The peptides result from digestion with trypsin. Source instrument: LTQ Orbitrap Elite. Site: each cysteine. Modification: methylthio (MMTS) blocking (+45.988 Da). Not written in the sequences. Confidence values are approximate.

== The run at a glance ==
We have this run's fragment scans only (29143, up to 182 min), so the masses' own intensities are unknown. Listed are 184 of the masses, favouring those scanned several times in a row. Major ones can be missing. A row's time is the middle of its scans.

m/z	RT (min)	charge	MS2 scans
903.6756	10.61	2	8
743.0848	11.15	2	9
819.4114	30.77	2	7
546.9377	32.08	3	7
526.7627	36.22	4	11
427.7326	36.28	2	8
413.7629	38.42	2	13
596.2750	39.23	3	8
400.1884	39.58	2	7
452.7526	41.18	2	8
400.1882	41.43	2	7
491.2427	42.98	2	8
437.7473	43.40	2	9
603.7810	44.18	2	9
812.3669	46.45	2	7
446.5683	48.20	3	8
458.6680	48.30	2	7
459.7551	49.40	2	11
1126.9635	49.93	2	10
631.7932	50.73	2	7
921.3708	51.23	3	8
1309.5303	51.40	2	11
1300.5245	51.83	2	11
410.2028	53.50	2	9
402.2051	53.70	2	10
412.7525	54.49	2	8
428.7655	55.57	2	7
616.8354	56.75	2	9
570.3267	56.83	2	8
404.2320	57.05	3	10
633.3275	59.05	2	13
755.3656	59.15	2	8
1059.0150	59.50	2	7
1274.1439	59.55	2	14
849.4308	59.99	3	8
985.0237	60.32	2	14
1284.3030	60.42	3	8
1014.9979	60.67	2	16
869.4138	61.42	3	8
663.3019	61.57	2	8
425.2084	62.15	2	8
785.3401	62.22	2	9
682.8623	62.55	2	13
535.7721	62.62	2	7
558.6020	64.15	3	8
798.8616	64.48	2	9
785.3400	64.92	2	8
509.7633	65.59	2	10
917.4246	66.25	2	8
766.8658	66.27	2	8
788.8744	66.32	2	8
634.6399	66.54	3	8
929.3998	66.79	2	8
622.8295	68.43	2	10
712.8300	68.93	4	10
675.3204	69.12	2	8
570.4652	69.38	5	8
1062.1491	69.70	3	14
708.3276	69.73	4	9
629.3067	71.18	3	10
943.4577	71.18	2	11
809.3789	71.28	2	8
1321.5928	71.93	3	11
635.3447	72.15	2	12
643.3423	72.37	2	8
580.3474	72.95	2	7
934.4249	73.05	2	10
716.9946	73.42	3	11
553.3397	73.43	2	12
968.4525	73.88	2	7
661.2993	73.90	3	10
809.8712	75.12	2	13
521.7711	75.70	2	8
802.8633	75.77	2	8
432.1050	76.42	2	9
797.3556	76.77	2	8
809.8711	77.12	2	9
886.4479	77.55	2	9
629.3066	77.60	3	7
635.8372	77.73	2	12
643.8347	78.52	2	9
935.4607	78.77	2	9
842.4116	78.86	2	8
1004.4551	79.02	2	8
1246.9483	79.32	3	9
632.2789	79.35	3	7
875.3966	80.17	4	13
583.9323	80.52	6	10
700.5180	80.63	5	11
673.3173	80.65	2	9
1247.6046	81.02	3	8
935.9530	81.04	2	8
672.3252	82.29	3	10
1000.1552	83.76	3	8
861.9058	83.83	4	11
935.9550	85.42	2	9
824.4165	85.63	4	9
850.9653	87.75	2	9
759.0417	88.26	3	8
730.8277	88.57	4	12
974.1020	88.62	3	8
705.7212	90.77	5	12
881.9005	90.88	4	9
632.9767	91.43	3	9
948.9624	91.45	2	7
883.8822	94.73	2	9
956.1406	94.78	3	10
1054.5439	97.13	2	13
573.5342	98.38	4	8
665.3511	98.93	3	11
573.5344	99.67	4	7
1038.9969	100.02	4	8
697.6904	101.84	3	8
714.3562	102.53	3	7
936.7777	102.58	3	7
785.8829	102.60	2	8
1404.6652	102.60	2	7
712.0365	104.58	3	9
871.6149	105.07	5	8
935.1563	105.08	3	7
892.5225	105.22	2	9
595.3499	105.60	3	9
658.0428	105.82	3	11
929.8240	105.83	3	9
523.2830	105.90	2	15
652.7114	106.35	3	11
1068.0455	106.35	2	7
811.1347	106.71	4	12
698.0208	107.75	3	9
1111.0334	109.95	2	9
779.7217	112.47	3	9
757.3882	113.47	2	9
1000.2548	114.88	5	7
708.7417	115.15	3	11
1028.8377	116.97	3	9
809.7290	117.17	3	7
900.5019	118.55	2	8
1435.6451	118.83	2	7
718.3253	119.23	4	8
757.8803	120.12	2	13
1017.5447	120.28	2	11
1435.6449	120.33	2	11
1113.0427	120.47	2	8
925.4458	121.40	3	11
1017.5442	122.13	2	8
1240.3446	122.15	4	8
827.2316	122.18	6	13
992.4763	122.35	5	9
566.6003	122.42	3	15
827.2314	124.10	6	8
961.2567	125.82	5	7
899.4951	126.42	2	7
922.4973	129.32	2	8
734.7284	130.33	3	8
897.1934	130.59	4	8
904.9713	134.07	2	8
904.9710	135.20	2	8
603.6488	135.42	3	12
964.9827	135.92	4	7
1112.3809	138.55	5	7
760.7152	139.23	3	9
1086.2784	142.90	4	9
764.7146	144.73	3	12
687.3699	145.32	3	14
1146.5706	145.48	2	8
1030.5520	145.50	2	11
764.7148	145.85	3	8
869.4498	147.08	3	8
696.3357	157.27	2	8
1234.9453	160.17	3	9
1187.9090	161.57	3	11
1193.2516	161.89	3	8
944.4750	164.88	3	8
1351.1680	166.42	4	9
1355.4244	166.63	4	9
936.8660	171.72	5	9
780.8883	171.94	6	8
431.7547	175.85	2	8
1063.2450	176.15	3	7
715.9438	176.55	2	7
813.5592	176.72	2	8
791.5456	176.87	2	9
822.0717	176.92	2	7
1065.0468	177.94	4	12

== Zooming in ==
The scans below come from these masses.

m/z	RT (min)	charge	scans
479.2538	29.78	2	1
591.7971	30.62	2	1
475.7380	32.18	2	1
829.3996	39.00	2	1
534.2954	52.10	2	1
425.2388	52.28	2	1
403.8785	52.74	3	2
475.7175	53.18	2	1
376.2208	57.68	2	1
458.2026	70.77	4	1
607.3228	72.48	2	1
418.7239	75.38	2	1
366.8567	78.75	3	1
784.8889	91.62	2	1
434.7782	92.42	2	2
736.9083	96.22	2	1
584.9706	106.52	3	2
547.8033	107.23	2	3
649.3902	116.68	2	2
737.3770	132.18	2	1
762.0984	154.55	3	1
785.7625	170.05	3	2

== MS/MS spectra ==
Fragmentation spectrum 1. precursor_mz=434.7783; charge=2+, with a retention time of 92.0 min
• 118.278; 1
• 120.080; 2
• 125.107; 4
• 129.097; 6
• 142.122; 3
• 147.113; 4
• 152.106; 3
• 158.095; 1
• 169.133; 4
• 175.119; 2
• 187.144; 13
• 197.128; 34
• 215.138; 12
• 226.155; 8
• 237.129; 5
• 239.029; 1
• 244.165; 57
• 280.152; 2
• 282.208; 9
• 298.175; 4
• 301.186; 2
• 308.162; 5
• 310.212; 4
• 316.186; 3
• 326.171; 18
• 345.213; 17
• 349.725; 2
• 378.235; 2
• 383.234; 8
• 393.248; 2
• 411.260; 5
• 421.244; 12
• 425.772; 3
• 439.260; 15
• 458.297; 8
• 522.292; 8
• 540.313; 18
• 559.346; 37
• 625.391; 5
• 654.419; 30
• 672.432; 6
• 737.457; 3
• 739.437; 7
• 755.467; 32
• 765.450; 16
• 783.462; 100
Rank 1: ISPLLTPK
Confidence: very strong, 99%
Ion assignments:
y1: 147.113
y2: 244.165
y3: 345.213
y4: 458.297
y7: 755.467
y7^2: 378.235
b3: 298.175
b4: 411.260
b6: 625.391
y2-18: 226.155
y7-18: 737.457
b4-18: 393.248
precursor-18^2: 425.772

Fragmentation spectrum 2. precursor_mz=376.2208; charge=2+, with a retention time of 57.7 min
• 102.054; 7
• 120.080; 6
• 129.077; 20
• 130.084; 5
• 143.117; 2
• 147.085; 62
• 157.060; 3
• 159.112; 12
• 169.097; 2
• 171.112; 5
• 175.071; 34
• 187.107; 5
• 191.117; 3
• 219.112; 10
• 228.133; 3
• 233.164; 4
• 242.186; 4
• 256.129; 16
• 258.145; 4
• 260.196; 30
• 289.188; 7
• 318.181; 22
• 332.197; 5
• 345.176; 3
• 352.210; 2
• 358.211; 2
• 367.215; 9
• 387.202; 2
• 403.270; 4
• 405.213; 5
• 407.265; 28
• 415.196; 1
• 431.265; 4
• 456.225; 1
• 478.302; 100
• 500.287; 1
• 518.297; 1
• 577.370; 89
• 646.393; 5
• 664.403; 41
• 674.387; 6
Rank 1: SSVAFIK
Confidence: very strong, 99%
Ion assignments:
y2: 260.196
y3: 407.265
y4: 478.302
y5: 577.370
y5^2: 289.188
y6: 664.403
b2: 175.071
b4: 345.176
y1-17: 130.084
y2-18: 242.186
y6-18: 646.393
b2-18: 157.060
b3-18: 256.129
precursor-18^2: 367.215
int VA-28: 143.117
int SV-28: 159.112
int SV-18: 169.097
int VA: 171.112
int SV: 187.107
int AF-28: 191.117
int AF: 219.112
int SVA: 258.145
int VAF: 318.181
int AFI: 332.197
int SVAF: 405.213
int VAFI: 431.265
imm. F: 120.080

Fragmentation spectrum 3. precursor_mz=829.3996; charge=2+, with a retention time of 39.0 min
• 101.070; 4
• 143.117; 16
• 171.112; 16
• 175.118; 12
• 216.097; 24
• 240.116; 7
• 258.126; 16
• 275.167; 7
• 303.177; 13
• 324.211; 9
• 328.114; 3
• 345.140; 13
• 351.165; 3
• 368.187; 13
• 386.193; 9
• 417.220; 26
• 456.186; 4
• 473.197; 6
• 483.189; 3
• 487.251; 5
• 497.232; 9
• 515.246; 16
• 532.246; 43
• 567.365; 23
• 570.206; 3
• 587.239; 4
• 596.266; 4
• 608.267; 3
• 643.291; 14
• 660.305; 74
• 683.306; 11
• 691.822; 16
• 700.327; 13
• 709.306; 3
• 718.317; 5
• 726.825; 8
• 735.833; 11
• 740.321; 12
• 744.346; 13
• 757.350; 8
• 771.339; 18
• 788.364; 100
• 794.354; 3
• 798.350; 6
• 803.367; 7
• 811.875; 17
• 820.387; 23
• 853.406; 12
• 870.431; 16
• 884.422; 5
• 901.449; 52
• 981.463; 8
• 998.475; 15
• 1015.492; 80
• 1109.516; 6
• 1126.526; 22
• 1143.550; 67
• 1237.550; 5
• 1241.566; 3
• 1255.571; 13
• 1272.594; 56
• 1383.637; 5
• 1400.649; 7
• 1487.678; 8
Rank 1: GLSQEQNLQQDNQR
Confidence: very strong, 99%
Ion assignments:
y1: 175.118
y2: 303.177
y3: 417.220
y4: 532.246
y5: 660.305
y6: 788.364
y7: 901.449
y8: 1015.492
y9: 1143.550
y10: 1272.594
y11: 1400.649
y12: 1487.678
y12^2: 744.346
b2: 171.112
b5: 515.246
b7: 757.350
b8: 870.431
b11: 1241.566
y6-17: 771.339
y7-17: 884.422
y10-17: 1255.571
y11-18^2: 691.822
y12-17^2: 735.833
b5-18: 497.232
b7-17: 740.321
b8-17: 853.406
b9-17: 981.463
b10-17: 1109.516
a2: 143.117
a5: 487.251
precursor-18^2: 820.387
int SQ: 216.097
int SQE: 345.140
int SQEQ: 473.197
imm. Q: 101.070

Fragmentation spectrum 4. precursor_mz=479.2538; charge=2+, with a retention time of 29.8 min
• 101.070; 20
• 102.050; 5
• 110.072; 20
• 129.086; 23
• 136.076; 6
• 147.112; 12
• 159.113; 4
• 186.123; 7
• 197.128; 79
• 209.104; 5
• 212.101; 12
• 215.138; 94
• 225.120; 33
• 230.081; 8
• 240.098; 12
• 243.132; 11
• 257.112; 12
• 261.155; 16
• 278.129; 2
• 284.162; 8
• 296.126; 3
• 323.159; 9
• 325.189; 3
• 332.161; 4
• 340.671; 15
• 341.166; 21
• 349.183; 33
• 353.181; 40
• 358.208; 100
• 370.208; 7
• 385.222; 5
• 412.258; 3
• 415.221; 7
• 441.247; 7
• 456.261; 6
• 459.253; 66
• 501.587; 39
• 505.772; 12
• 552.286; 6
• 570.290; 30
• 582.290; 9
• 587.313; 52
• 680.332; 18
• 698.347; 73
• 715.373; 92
Rank 1: EIQQTPNK
Confidence: very strong, 99%
Ion assignments:
y1: 147.112
y2: 261.155
y3: 358.208
y4: 459.253
y5: 587.313
y6: 715.373
b2: 243.132
y4-18: 441.247
y5-17: 570.290
y6-17: 698.347
y6-18^2: 349.183
b2-18: 225.120
b3-18: 353.181
b5-18: 582.290
b6-17: 680.332
a2: 215.138
int PN: 212.101
int IQQ: 370.208
imm. Q: 101.070

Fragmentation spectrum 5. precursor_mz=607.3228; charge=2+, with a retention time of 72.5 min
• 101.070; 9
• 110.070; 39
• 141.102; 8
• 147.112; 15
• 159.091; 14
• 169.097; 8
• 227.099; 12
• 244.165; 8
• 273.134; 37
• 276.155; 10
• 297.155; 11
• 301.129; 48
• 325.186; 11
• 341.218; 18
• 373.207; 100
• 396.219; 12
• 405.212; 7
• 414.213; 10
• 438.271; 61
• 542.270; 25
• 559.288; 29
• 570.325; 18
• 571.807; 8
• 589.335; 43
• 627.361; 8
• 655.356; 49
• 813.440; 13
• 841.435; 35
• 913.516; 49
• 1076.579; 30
Rank 1: HYLQIWPEK
Confidence: very strong, 99%
Ion assignments:
y1: 147.112
y2: 276.155
y3: 373.207
y4: 559.288
y7: 913.516
y8: 1076.579
b2: 301.129
b3: 414.213
b4: 542.270
b5: 655.356
b6: 841.435
a2: 273.134
a5: 627.361
a6: 813.440
int YLQ: 405.212
imm. Q: 101.070
imm. H: 110.070
imm. W: 159.091

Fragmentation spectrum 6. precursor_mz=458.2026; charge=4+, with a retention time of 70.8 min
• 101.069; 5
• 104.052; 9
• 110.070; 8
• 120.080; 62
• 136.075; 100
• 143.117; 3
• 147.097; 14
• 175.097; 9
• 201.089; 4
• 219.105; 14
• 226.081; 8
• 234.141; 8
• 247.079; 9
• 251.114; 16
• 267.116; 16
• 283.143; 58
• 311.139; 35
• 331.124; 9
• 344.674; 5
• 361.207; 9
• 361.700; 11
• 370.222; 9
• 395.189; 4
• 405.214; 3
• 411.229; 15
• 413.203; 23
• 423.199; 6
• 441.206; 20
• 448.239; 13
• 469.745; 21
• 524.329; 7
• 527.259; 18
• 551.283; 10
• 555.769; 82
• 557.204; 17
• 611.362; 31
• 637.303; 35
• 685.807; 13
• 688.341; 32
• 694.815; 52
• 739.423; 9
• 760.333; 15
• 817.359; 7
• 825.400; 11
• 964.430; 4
Rank 1: FYMDYGDLHHEQFK
Confidence: very strong, 99%
Ion assignments:
y4: 551.283
y5: 688.341
y5^2: 344.674
y6: 825.400
y6^2: 413.203
y7^2: 469.745
y8^2: 527.259
y9^2: 555.769
y10^2: 637.303
y11^2: 694.815
y12^2: 760.333
b2: 311.139
b4: 557.204
y3-17: 405.214
y11-18^2: 685.807
a2: 283.143
int GDLH: 423.199
imm. Q: 101.069
imm. M: 104.052
imm. H: 110.070
imm. F: 120.080
imm. Y: 136.075

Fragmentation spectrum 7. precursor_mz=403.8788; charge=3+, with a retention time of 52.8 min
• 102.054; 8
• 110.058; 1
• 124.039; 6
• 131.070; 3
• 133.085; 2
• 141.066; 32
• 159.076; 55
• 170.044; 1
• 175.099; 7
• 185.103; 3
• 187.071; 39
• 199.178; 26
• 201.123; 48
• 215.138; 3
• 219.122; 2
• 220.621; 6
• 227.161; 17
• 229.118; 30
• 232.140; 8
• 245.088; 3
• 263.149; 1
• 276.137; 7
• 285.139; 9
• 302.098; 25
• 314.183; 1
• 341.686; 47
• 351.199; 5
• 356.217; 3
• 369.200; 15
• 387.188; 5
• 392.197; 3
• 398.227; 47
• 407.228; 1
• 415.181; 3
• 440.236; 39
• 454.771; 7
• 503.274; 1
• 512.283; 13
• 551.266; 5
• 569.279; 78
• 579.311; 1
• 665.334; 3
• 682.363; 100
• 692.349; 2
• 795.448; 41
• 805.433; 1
Rank 1: GEDIILEAHGR
Confidence: very strong, 99%
Ion assignments:
y2: 232.140
y3: 369.200
y3^2: 185.103
y4: 440.236
y4^2: 220.621
y5: 569.279
y5^2: 285.139
y6: 682.363
y6^2: 341.686
y7: 795.448
y7^2: 398.227
y8^2: 454.771
y9^2: 512.283
b2: 187.071
b3: 302.098
b4: 415.181
y5-18: 551.266
y5-18^2: 276.137
y6-17: 665.334
y9-18^2: 503.274
a2: 159.076
a4: 387.188
int DI-28: 201.123
int DI: 229.118
int ILE: 356.217
imm. E: 102.054

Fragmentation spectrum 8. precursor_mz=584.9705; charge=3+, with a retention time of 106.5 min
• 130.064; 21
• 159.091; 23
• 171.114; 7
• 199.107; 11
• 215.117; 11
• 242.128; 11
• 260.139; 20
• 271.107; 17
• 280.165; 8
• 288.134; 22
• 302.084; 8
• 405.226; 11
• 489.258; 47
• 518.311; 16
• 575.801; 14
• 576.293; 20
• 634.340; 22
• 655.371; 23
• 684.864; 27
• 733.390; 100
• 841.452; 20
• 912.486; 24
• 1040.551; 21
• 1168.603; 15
Rank 1: WTPTVQQAWHLMVR
Confidence: very strong, 99%
Ion assignments:
y3: 405.226
y4: 518.311
y5: 655.371
y6: 841.452
y7: 912.486
y8: 1040.551
y9: 1168.603
y10^2: 634.340
y11^2: 684.864
y12^2: 733.390
b2: 288.134
y9-17^2: 576.293
a2: 260.139
int TP-28: 171.114
int TP: 199.107
imm. W: 159.091

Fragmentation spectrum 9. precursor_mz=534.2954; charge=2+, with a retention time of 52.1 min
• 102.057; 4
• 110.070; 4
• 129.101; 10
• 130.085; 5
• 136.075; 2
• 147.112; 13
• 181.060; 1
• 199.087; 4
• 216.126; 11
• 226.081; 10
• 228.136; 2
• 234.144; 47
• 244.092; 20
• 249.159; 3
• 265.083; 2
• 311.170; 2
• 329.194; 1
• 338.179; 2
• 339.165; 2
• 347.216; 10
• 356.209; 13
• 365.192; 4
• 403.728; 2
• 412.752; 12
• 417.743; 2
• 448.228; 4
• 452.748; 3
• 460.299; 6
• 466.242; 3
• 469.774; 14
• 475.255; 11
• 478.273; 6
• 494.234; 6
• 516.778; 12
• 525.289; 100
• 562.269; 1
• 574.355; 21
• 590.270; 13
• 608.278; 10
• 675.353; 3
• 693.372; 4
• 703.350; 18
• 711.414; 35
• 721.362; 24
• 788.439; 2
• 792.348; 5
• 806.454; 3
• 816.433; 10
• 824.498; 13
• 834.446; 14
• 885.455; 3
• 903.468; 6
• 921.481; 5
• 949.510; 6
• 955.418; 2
Rank 1: unidentified

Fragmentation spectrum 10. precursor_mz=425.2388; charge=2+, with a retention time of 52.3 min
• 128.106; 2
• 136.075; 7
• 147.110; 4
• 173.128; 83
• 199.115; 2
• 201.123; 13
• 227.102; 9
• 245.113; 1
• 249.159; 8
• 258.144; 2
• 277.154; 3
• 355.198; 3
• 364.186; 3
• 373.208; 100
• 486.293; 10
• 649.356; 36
Rank 1: SIYIPEK
Confidence: very strong, 98%
Ion assignments:
y1: 147.110
y3: 373.208
y4: 486.293
y5: 649.356
b2: 201.123
b3: 364.186
y2-18: 258.144
y3-18: 355.198
a2: 173.128
int PE: 227.102
int IY-28: 249.159
int IY: 277.154
imm. Y: 136.075

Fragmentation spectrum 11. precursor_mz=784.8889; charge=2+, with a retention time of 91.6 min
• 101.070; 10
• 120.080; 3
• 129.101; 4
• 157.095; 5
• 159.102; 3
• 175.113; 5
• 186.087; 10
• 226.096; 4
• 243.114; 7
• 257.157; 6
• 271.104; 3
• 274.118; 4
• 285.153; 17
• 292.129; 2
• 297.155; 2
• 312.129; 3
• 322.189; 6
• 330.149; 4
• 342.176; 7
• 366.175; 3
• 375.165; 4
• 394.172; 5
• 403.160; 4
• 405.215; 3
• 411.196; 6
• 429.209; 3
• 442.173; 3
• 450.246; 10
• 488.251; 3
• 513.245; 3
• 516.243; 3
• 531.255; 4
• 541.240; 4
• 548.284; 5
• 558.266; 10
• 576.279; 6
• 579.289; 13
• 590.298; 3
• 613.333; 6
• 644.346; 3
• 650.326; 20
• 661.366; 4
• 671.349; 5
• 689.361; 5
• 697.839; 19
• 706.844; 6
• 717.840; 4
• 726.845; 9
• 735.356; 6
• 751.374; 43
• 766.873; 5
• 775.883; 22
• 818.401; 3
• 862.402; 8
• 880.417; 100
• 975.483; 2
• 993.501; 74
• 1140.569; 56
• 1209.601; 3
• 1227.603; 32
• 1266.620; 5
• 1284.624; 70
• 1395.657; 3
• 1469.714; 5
Rank 1: no reliable match

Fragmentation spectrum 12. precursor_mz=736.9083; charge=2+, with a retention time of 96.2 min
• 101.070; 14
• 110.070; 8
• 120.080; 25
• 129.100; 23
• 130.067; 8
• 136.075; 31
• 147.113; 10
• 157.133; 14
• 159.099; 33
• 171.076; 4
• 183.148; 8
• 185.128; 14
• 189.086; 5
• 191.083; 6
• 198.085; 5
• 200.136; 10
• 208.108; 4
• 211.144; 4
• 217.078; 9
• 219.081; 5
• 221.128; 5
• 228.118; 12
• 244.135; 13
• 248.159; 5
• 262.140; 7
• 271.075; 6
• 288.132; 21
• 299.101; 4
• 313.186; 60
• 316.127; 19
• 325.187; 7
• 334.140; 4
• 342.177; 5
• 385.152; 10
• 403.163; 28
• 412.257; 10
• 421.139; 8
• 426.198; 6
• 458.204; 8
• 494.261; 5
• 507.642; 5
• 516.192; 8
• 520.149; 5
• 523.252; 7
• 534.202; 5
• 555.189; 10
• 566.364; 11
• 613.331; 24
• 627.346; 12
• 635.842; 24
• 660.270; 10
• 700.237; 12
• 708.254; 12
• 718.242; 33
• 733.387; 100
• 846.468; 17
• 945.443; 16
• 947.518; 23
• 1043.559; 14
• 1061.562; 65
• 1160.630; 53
Rank 1: ALQVNTLPLNFDK
Confidence: very strong, 99%
Ion assignments:
y1: 147.113
y2: 262.140
y4: 523.252
y6: 733.387
y7: 846.468
y8: 947.518
y9: 1061.562
y10: 1160.630
b2: 185.128
b3: 313.186
b4: 412.257
b6: 627.346
y9-18: 1043.559
y11-18^2: 635.842
a2: 157.133
int LP-28: 183.148
int LP: 211.144
int PLN: 325.187
int QVN: 342.177
imm. Q: 101.070
imm. F: 120.080

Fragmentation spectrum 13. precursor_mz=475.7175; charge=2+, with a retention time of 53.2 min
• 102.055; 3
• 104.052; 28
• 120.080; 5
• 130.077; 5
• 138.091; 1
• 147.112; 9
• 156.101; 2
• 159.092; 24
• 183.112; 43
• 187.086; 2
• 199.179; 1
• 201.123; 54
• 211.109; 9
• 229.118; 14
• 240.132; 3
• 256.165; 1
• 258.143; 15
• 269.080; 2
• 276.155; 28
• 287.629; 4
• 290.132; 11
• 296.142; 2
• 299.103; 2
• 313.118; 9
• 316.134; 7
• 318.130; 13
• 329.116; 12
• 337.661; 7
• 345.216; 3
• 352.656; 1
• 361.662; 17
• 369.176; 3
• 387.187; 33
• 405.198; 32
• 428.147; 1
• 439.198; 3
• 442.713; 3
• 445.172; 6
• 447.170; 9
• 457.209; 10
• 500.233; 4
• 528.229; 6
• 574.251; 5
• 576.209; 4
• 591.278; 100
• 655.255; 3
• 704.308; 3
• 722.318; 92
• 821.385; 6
Rank 1: EVMWEEK
Confidence: very strong, 99%
Ion assignments:
y1: 147.112
y2: 276.155
y3: 405.198
y4: 591.278
y4^2: 296.142
y5: 722.318
y5^2: 361.662
y6: 821.385
b2: 229.118
y2-18: 258.143
y3-18: 387.187
y4-17: 574.251
y4-17^2: 287.629
y5-18: 704.308
y5-18^2: 352.656
b2-18: 211.109
b4-18: 528.229
a1: 102.055
a2: 201.123
int WEE: 445.172
int MWE: 447.170
int MWEE: 576.209
imm. M: 104.052
imm. W: 159.092

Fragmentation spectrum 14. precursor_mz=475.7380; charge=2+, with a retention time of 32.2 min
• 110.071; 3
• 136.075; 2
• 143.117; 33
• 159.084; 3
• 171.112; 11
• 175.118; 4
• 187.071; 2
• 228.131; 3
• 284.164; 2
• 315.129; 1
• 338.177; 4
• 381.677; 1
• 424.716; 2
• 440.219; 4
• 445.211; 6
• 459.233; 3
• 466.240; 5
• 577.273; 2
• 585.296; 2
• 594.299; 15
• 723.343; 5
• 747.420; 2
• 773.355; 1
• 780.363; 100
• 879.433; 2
Rank 1: AVGEQQYR
Confidence: very strong, 99%
Ion assignments:
y1: 175.118
y2: 338.177
y3: 466.240
y4: 594.299
y5: 723.343
y6: 780.363
y7: 879.433
y7^2: 440.219
b2: 171.112
b3: 228.131
y4-17: 577.273
y6-18^2: 381.677
a2: 143.117
int GE: 187.071
int GEQ: 315.129
imm. Y: 136.075

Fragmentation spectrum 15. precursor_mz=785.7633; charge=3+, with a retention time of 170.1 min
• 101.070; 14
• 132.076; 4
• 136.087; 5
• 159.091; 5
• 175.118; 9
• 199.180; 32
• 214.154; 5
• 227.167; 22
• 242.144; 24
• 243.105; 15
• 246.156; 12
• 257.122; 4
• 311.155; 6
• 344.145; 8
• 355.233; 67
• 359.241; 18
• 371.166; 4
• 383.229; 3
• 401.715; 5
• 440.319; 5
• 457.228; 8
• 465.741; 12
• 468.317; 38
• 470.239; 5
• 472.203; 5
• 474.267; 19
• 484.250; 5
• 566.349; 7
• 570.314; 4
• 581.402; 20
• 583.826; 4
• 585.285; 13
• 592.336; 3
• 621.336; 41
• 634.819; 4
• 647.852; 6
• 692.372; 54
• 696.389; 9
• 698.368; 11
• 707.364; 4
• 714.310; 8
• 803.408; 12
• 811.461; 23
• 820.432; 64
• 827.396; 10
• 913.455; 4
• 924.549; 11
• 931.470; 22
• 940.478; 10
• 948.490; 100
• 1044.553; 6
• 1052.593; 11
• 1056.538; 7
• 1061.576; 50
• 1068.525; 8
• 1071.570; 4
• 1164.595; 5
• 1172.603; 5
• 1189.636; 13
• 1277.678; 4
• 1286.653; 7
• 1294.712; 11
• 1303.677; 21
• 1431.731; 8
Rank 1: IIQLIDDLQNQLQQAFDLAR
Confidence: very strong, 99%
Ion assignments:
y1: 175.118
y2: 246.156
y3: 359.241
y4: 474.267
y5: 621.336
y6: 692.372
y7: 820.432
y8: 948.490
y9: 1061.576
y10: 1189.636
y11: 1303.677
y12: 1431.731
b3: 355.233
b4: 468.317
b5: 581.402
b7: 811.461
b8: 924.549
b9: 1052.593
b11: 1294.712
y7-17: 803.408
y7-18^2: 401.715
y8-17: 931.470
y8-18^2: 465.741
y9-17: 1044.553
y10-17: 1172.603
y11-17: 1286.653
y12-18^2: 707.364
y18-17^2: 1056.538
b11-17: 1277.678
a2: 199.180
int QQ: 257.122
int IDD: 344.145
int QNQ: 371.166
int LIDD: 457.228
int DDLQ: 472.203
int LQNQ: 484.250
imm. Q: 101.070

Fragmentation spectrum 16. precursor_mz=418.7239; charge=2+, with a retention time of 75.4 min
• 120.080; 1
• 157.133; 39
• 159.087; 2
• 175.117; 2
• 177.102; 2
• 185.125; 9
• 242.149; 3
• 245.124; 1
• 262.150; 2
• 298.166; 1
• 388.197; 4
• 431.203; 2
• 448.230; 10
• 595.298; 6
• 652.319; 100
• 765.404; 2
Rank 1: AIGFWSR
Confidence: very strong, 99%
Ion assignments:
y1: 175.117
y2: 262.150
y3: 448.230
y4: 595.298
y5: 652.319
y6: 765.404
b3: 242.149
y2-17: 245.124
y3-17: 431.203
a2: 157.133
imm. F: 120.080

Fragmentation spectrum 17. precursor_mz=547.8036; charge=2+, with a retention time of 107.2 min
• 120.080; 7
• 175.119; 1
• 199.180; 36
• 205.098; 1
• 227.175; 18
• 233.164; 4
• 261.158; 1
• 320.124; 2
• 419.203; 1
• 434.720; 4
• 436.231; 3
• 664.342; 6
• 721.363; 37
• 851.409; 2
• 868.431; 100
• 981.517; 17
Rank 1: ILFGDLNFR
Confidence: very strong, 99%
Ion assignments:
y1: 175.119
y3: 436.231
y5: 664.342
y6: 721.363
y7: 868.431
y7^2: 434.720
y8: 981.517
b2: 227.175
y3-17: 419.203
y7-17: 851.409
a2: 199.180
int FG: 205.098
int LF-28: 233.164
int LF: 261.158
int FGD: 320.124
imm. F: 120.080

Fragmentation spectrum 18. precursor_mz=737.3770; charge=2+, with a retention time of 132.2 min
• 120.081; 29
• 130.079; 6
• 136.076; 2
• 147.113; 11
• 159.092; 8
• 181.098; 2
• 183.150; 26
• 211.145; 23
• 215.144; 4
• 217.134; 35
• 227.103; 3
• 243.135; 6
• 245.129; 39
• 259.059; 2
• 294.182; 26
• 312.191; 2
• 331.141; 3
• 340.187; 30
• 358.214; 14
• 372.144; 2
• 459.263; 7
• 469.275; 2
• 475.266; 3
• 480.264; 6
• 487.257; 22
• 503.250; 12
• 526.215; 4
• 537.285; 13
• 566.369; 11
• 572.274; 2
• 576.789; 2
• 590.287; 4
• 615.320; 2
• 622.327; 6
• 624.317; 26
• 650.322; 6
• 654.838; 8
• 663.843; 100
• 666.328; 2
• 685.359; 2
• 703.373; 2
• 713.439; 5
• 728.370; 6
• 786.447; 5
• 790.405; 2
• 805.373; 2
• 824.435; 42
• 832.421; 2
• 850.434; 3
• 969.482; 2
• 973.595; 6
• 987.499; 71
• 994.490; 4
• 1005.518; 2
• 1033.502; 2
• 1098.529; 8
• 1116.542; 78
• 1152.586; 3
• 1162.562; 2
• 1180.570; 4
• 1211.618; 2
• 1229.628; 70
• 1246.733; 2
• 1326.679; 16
Rank 1: FPLEYSISGWFK
Confidence: weak, 50%
Alternatives: FPLEYSLSGWFK (weak, 50%)
Ion assignments under the best match:
y1: 147.113
y2: 294.182
y3: 480.264
y4: 537.285
y5: 624.317
y7: 824.435
y8: 987.499
y9: 1116.542
y10: 1229.628
y10^2: 615.320
y11: 1326.679
y11^2: 663.843
b2: 245.129
b3: 358.214
b4: 487.257
b5: 650.322
b7: 850.434
b9: 994.490
b10: 1180.570
y8-18: 969.482
y9-18: 1098.529
y10-18: 1211.618
y11-18^2: 654.838
b7-18: 832.421
b10-18: 1162.562
a2: 217.134
a4: 459.263
a5: 622.327
a10: 1152.586
precursor-18^2: 728.370
int PL-28: 183.150
int PL: 211.145
int LE: 243.135
int SGW: 331.141
int PLE: 340.187
int PLEY: 503.250
int PLEYS: 590.287
int PLEYSI: 703.373
imm. F: 120.081
imm. Y: 136.076
imm. W: 159.092

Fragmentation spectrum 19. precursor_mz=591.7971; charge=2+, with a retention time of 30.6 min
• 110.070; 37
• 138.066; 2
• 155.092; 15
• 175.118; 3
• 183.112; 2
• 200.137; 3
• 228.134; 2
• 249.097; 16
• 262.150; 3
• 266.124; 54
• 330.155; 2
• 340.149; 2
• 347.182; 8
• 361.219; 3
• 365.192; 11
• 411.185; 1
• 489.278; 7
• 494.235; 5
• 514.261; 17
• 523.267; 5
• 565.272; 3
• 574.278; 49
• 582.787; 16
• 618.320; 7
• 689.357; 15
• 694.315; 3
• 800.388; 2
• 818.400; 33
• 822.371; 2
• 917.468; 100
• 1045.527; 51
Rank 1: HQVEAEQVSR
Confidence: very strong, 99%
Ion assignments:
y1: 175.118
y2: 262.150
y3: 361.219
y4: 489.278
y5: 618.320
y6: 689.357
y7: 818.400
y8: 917.468
y9: 1045.527
y9^2: 523.267
b2: 266.124
b3: 365.192
b4: 494.235
b5: 565.272
b6: 694.315
b7: 822.371
y7-18: 800.388
y9-18^2: 514.261
b2-17: 249.097
b3-18: 347.182
precursor-18^2: 582.787
int QV-28: 200.137
int QV: 228.134
imm. H: 110.070

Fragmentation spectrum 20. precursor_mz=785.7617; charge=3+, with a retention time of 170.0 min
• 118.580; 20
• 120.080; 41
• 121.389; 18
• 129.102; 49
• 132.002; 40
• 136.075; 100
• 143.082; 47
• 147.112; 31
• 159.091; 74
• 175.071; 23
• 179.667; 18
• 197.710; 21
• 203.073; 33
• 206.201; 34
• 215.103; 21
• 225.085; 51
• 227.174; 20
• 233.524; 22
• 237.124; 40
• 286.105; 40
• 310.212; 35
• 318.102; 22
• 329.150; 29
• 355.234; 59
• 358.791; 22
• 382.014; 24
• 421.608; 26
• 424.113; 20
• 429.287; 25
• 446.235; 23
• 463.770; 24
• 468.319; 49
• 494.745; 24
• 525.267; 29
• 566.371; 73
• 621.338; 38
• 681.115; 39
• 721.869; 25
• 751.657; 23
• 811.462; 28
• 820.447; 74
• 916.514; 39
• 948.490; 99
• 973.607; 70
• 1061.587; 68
Same precursor as scan 15 and at about the same time. The peaks in common include scan 15's b3, b4, b7, y5, y7, y8 and y9.
Rank 1: IIQLIDDLQNQLQQAFDLAR
Confidence: strong, 90%
Ion assignments:
y5: 621.338
y7: 820.447
y8: 948.490
y9: 1061.587
b2: 227.174
b3: 355.234
b4: 468.319
b7: 811.462
imm. F: 120.080

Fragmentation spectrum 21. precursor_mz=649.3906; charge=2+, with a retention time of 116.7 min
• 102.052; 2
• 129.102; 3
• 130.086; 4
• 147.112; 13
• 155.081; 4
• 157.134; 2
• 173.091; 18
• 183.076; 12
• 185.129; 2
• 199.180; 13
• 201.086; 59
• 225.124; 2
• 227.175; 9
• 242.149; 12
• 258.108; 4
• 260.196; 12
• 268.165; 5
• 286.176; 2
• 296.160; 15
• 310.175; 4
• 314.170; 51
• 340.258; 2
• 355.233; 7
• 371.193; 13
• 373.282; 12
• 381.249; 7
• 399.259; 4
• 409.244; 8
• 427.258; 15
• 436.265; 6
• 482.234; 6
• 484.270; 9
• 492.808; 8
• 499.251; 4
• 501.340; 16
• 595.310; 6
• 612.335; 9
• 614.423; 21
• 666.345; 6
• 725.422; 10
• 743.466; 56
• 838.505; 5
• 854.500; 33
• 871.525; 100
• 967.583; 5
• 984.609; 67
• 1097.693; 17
Rank 1: none found

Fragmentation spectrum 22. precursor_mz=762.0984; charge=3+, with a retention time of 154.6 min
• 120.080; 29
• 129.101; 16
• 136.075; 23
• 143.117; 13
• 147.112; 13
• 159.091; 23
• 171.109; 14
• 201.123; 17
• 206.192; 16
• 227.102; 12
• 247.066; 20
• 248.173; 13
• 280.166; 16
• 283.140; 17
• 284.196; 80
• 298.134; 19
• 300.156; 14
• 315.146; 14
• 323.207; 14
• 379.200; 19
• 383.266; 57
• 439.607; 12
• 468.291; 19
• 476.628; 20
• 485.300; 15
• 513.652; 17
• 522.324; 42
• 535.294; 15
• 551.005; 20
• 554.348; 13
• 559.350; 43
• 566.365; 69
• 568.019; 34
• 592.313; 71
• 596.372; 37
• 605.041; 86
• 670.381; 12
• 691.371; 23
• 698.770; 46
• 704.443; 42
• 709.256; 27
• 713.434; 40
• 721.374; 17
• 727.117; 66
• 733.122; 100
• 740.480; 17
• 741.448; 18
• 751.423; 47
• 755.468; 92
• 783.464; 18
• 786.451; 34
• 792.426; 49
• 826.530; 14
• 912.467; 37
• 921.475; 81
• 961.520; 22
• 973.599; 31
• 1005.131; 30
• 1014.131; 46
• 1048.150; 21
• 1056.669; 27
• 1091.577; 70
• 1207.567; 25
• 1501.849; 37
Rank 1: GLIVIDATPLSLGIETVGGVMTK
Confidence: very strong, 99%
Ion assignments:
y1: 147.112
y3: 379.200
y5: 535.294
y6: 592.313
y7: 691.371
y8: 792.426
y9: 921.475
y11: 1091.577
y15: 1501.849
y15^2: 751.423
b3: 284.196
b4: 383.266
b8: 783.464
y1-18: 129.101
a2: 143.117
a8: 755.468
int IDA: 300.156

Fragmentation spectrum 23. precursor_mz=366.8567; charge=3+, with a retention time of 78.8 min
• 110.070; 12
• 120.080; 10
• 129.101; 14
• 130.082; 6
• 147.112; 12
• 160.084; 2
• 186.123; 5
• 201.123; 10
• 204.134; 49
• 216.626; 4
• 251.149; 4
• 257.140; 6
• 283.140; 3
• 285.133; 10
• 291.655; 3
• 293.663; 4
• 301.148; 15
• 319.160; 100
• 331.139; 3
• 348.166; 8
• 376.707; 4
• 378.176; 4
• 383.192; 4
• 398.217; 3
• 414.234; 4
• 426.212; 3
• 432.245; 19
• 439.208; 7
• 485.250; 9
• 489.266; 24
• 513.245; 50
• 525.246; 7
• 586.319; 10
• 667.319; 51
Rank 1: DLHFPGLN(deam)GK
Confidence: very strong, 99%
Ion assignments:
y1: 147.112
y2: 204.134
y3: 319.160
y3^2: 160.084
y4: 432.245
y4^2: 216.626
y5: 489.266
y6: 586.319
y6^2: 293.663
b4: 513.245
b6: 667.319
y1-18: 129.101
y2-18: 186.123
y3-18: 301.148
y4-18: 414.234
b3-18: 348.166
b8-18^2: 439.208
a2: 201.123
a4: 485.250
int LH: 251.149
int HF-28: 257.140
int HF: 285.133
int PGLN(deam): 383.192
int LHF: 398.217
imm. H: 110.070
imm. F: 120.080

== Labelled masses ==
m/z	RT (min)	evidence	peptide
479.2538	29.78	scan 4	EIQQTPNK
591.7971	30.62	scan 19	HQVEAEQVSR
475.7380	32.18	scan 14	AVGEQQYR
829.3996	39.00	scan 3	GLSQEQNLQQDNQR
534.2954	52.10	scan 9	unknown
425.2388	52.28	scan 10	SIYIPEK
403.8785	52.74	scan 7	GEDIILEAHGR
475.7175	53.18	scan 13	EVMWEEK
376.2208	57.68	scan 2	SSVAFIK
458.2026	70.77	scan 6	FYMDYGDLHHEQFK
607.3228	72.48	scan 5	HYLQIWPEK
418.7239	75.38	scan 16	AIGFWSR
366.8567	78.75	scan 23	DLHFPGLN(deam)GK
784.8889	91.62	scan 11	unknown
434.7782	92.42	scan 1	ISPLLTPK
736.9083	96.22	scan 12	ALQVNTLPLNFDK
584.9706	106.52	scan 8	WTPTVQQAWHLMVR
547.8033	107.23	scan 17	ILFGDLNFR
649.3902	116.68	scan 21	unknown
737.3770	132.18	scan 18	FPLEYSISGWFK (I or L uncertain)
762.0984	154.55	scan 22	GLIVIDATPLSLGIETVGGVMTK
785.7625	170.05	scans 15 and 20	IIQLIDDLQNQLQQAFDLAR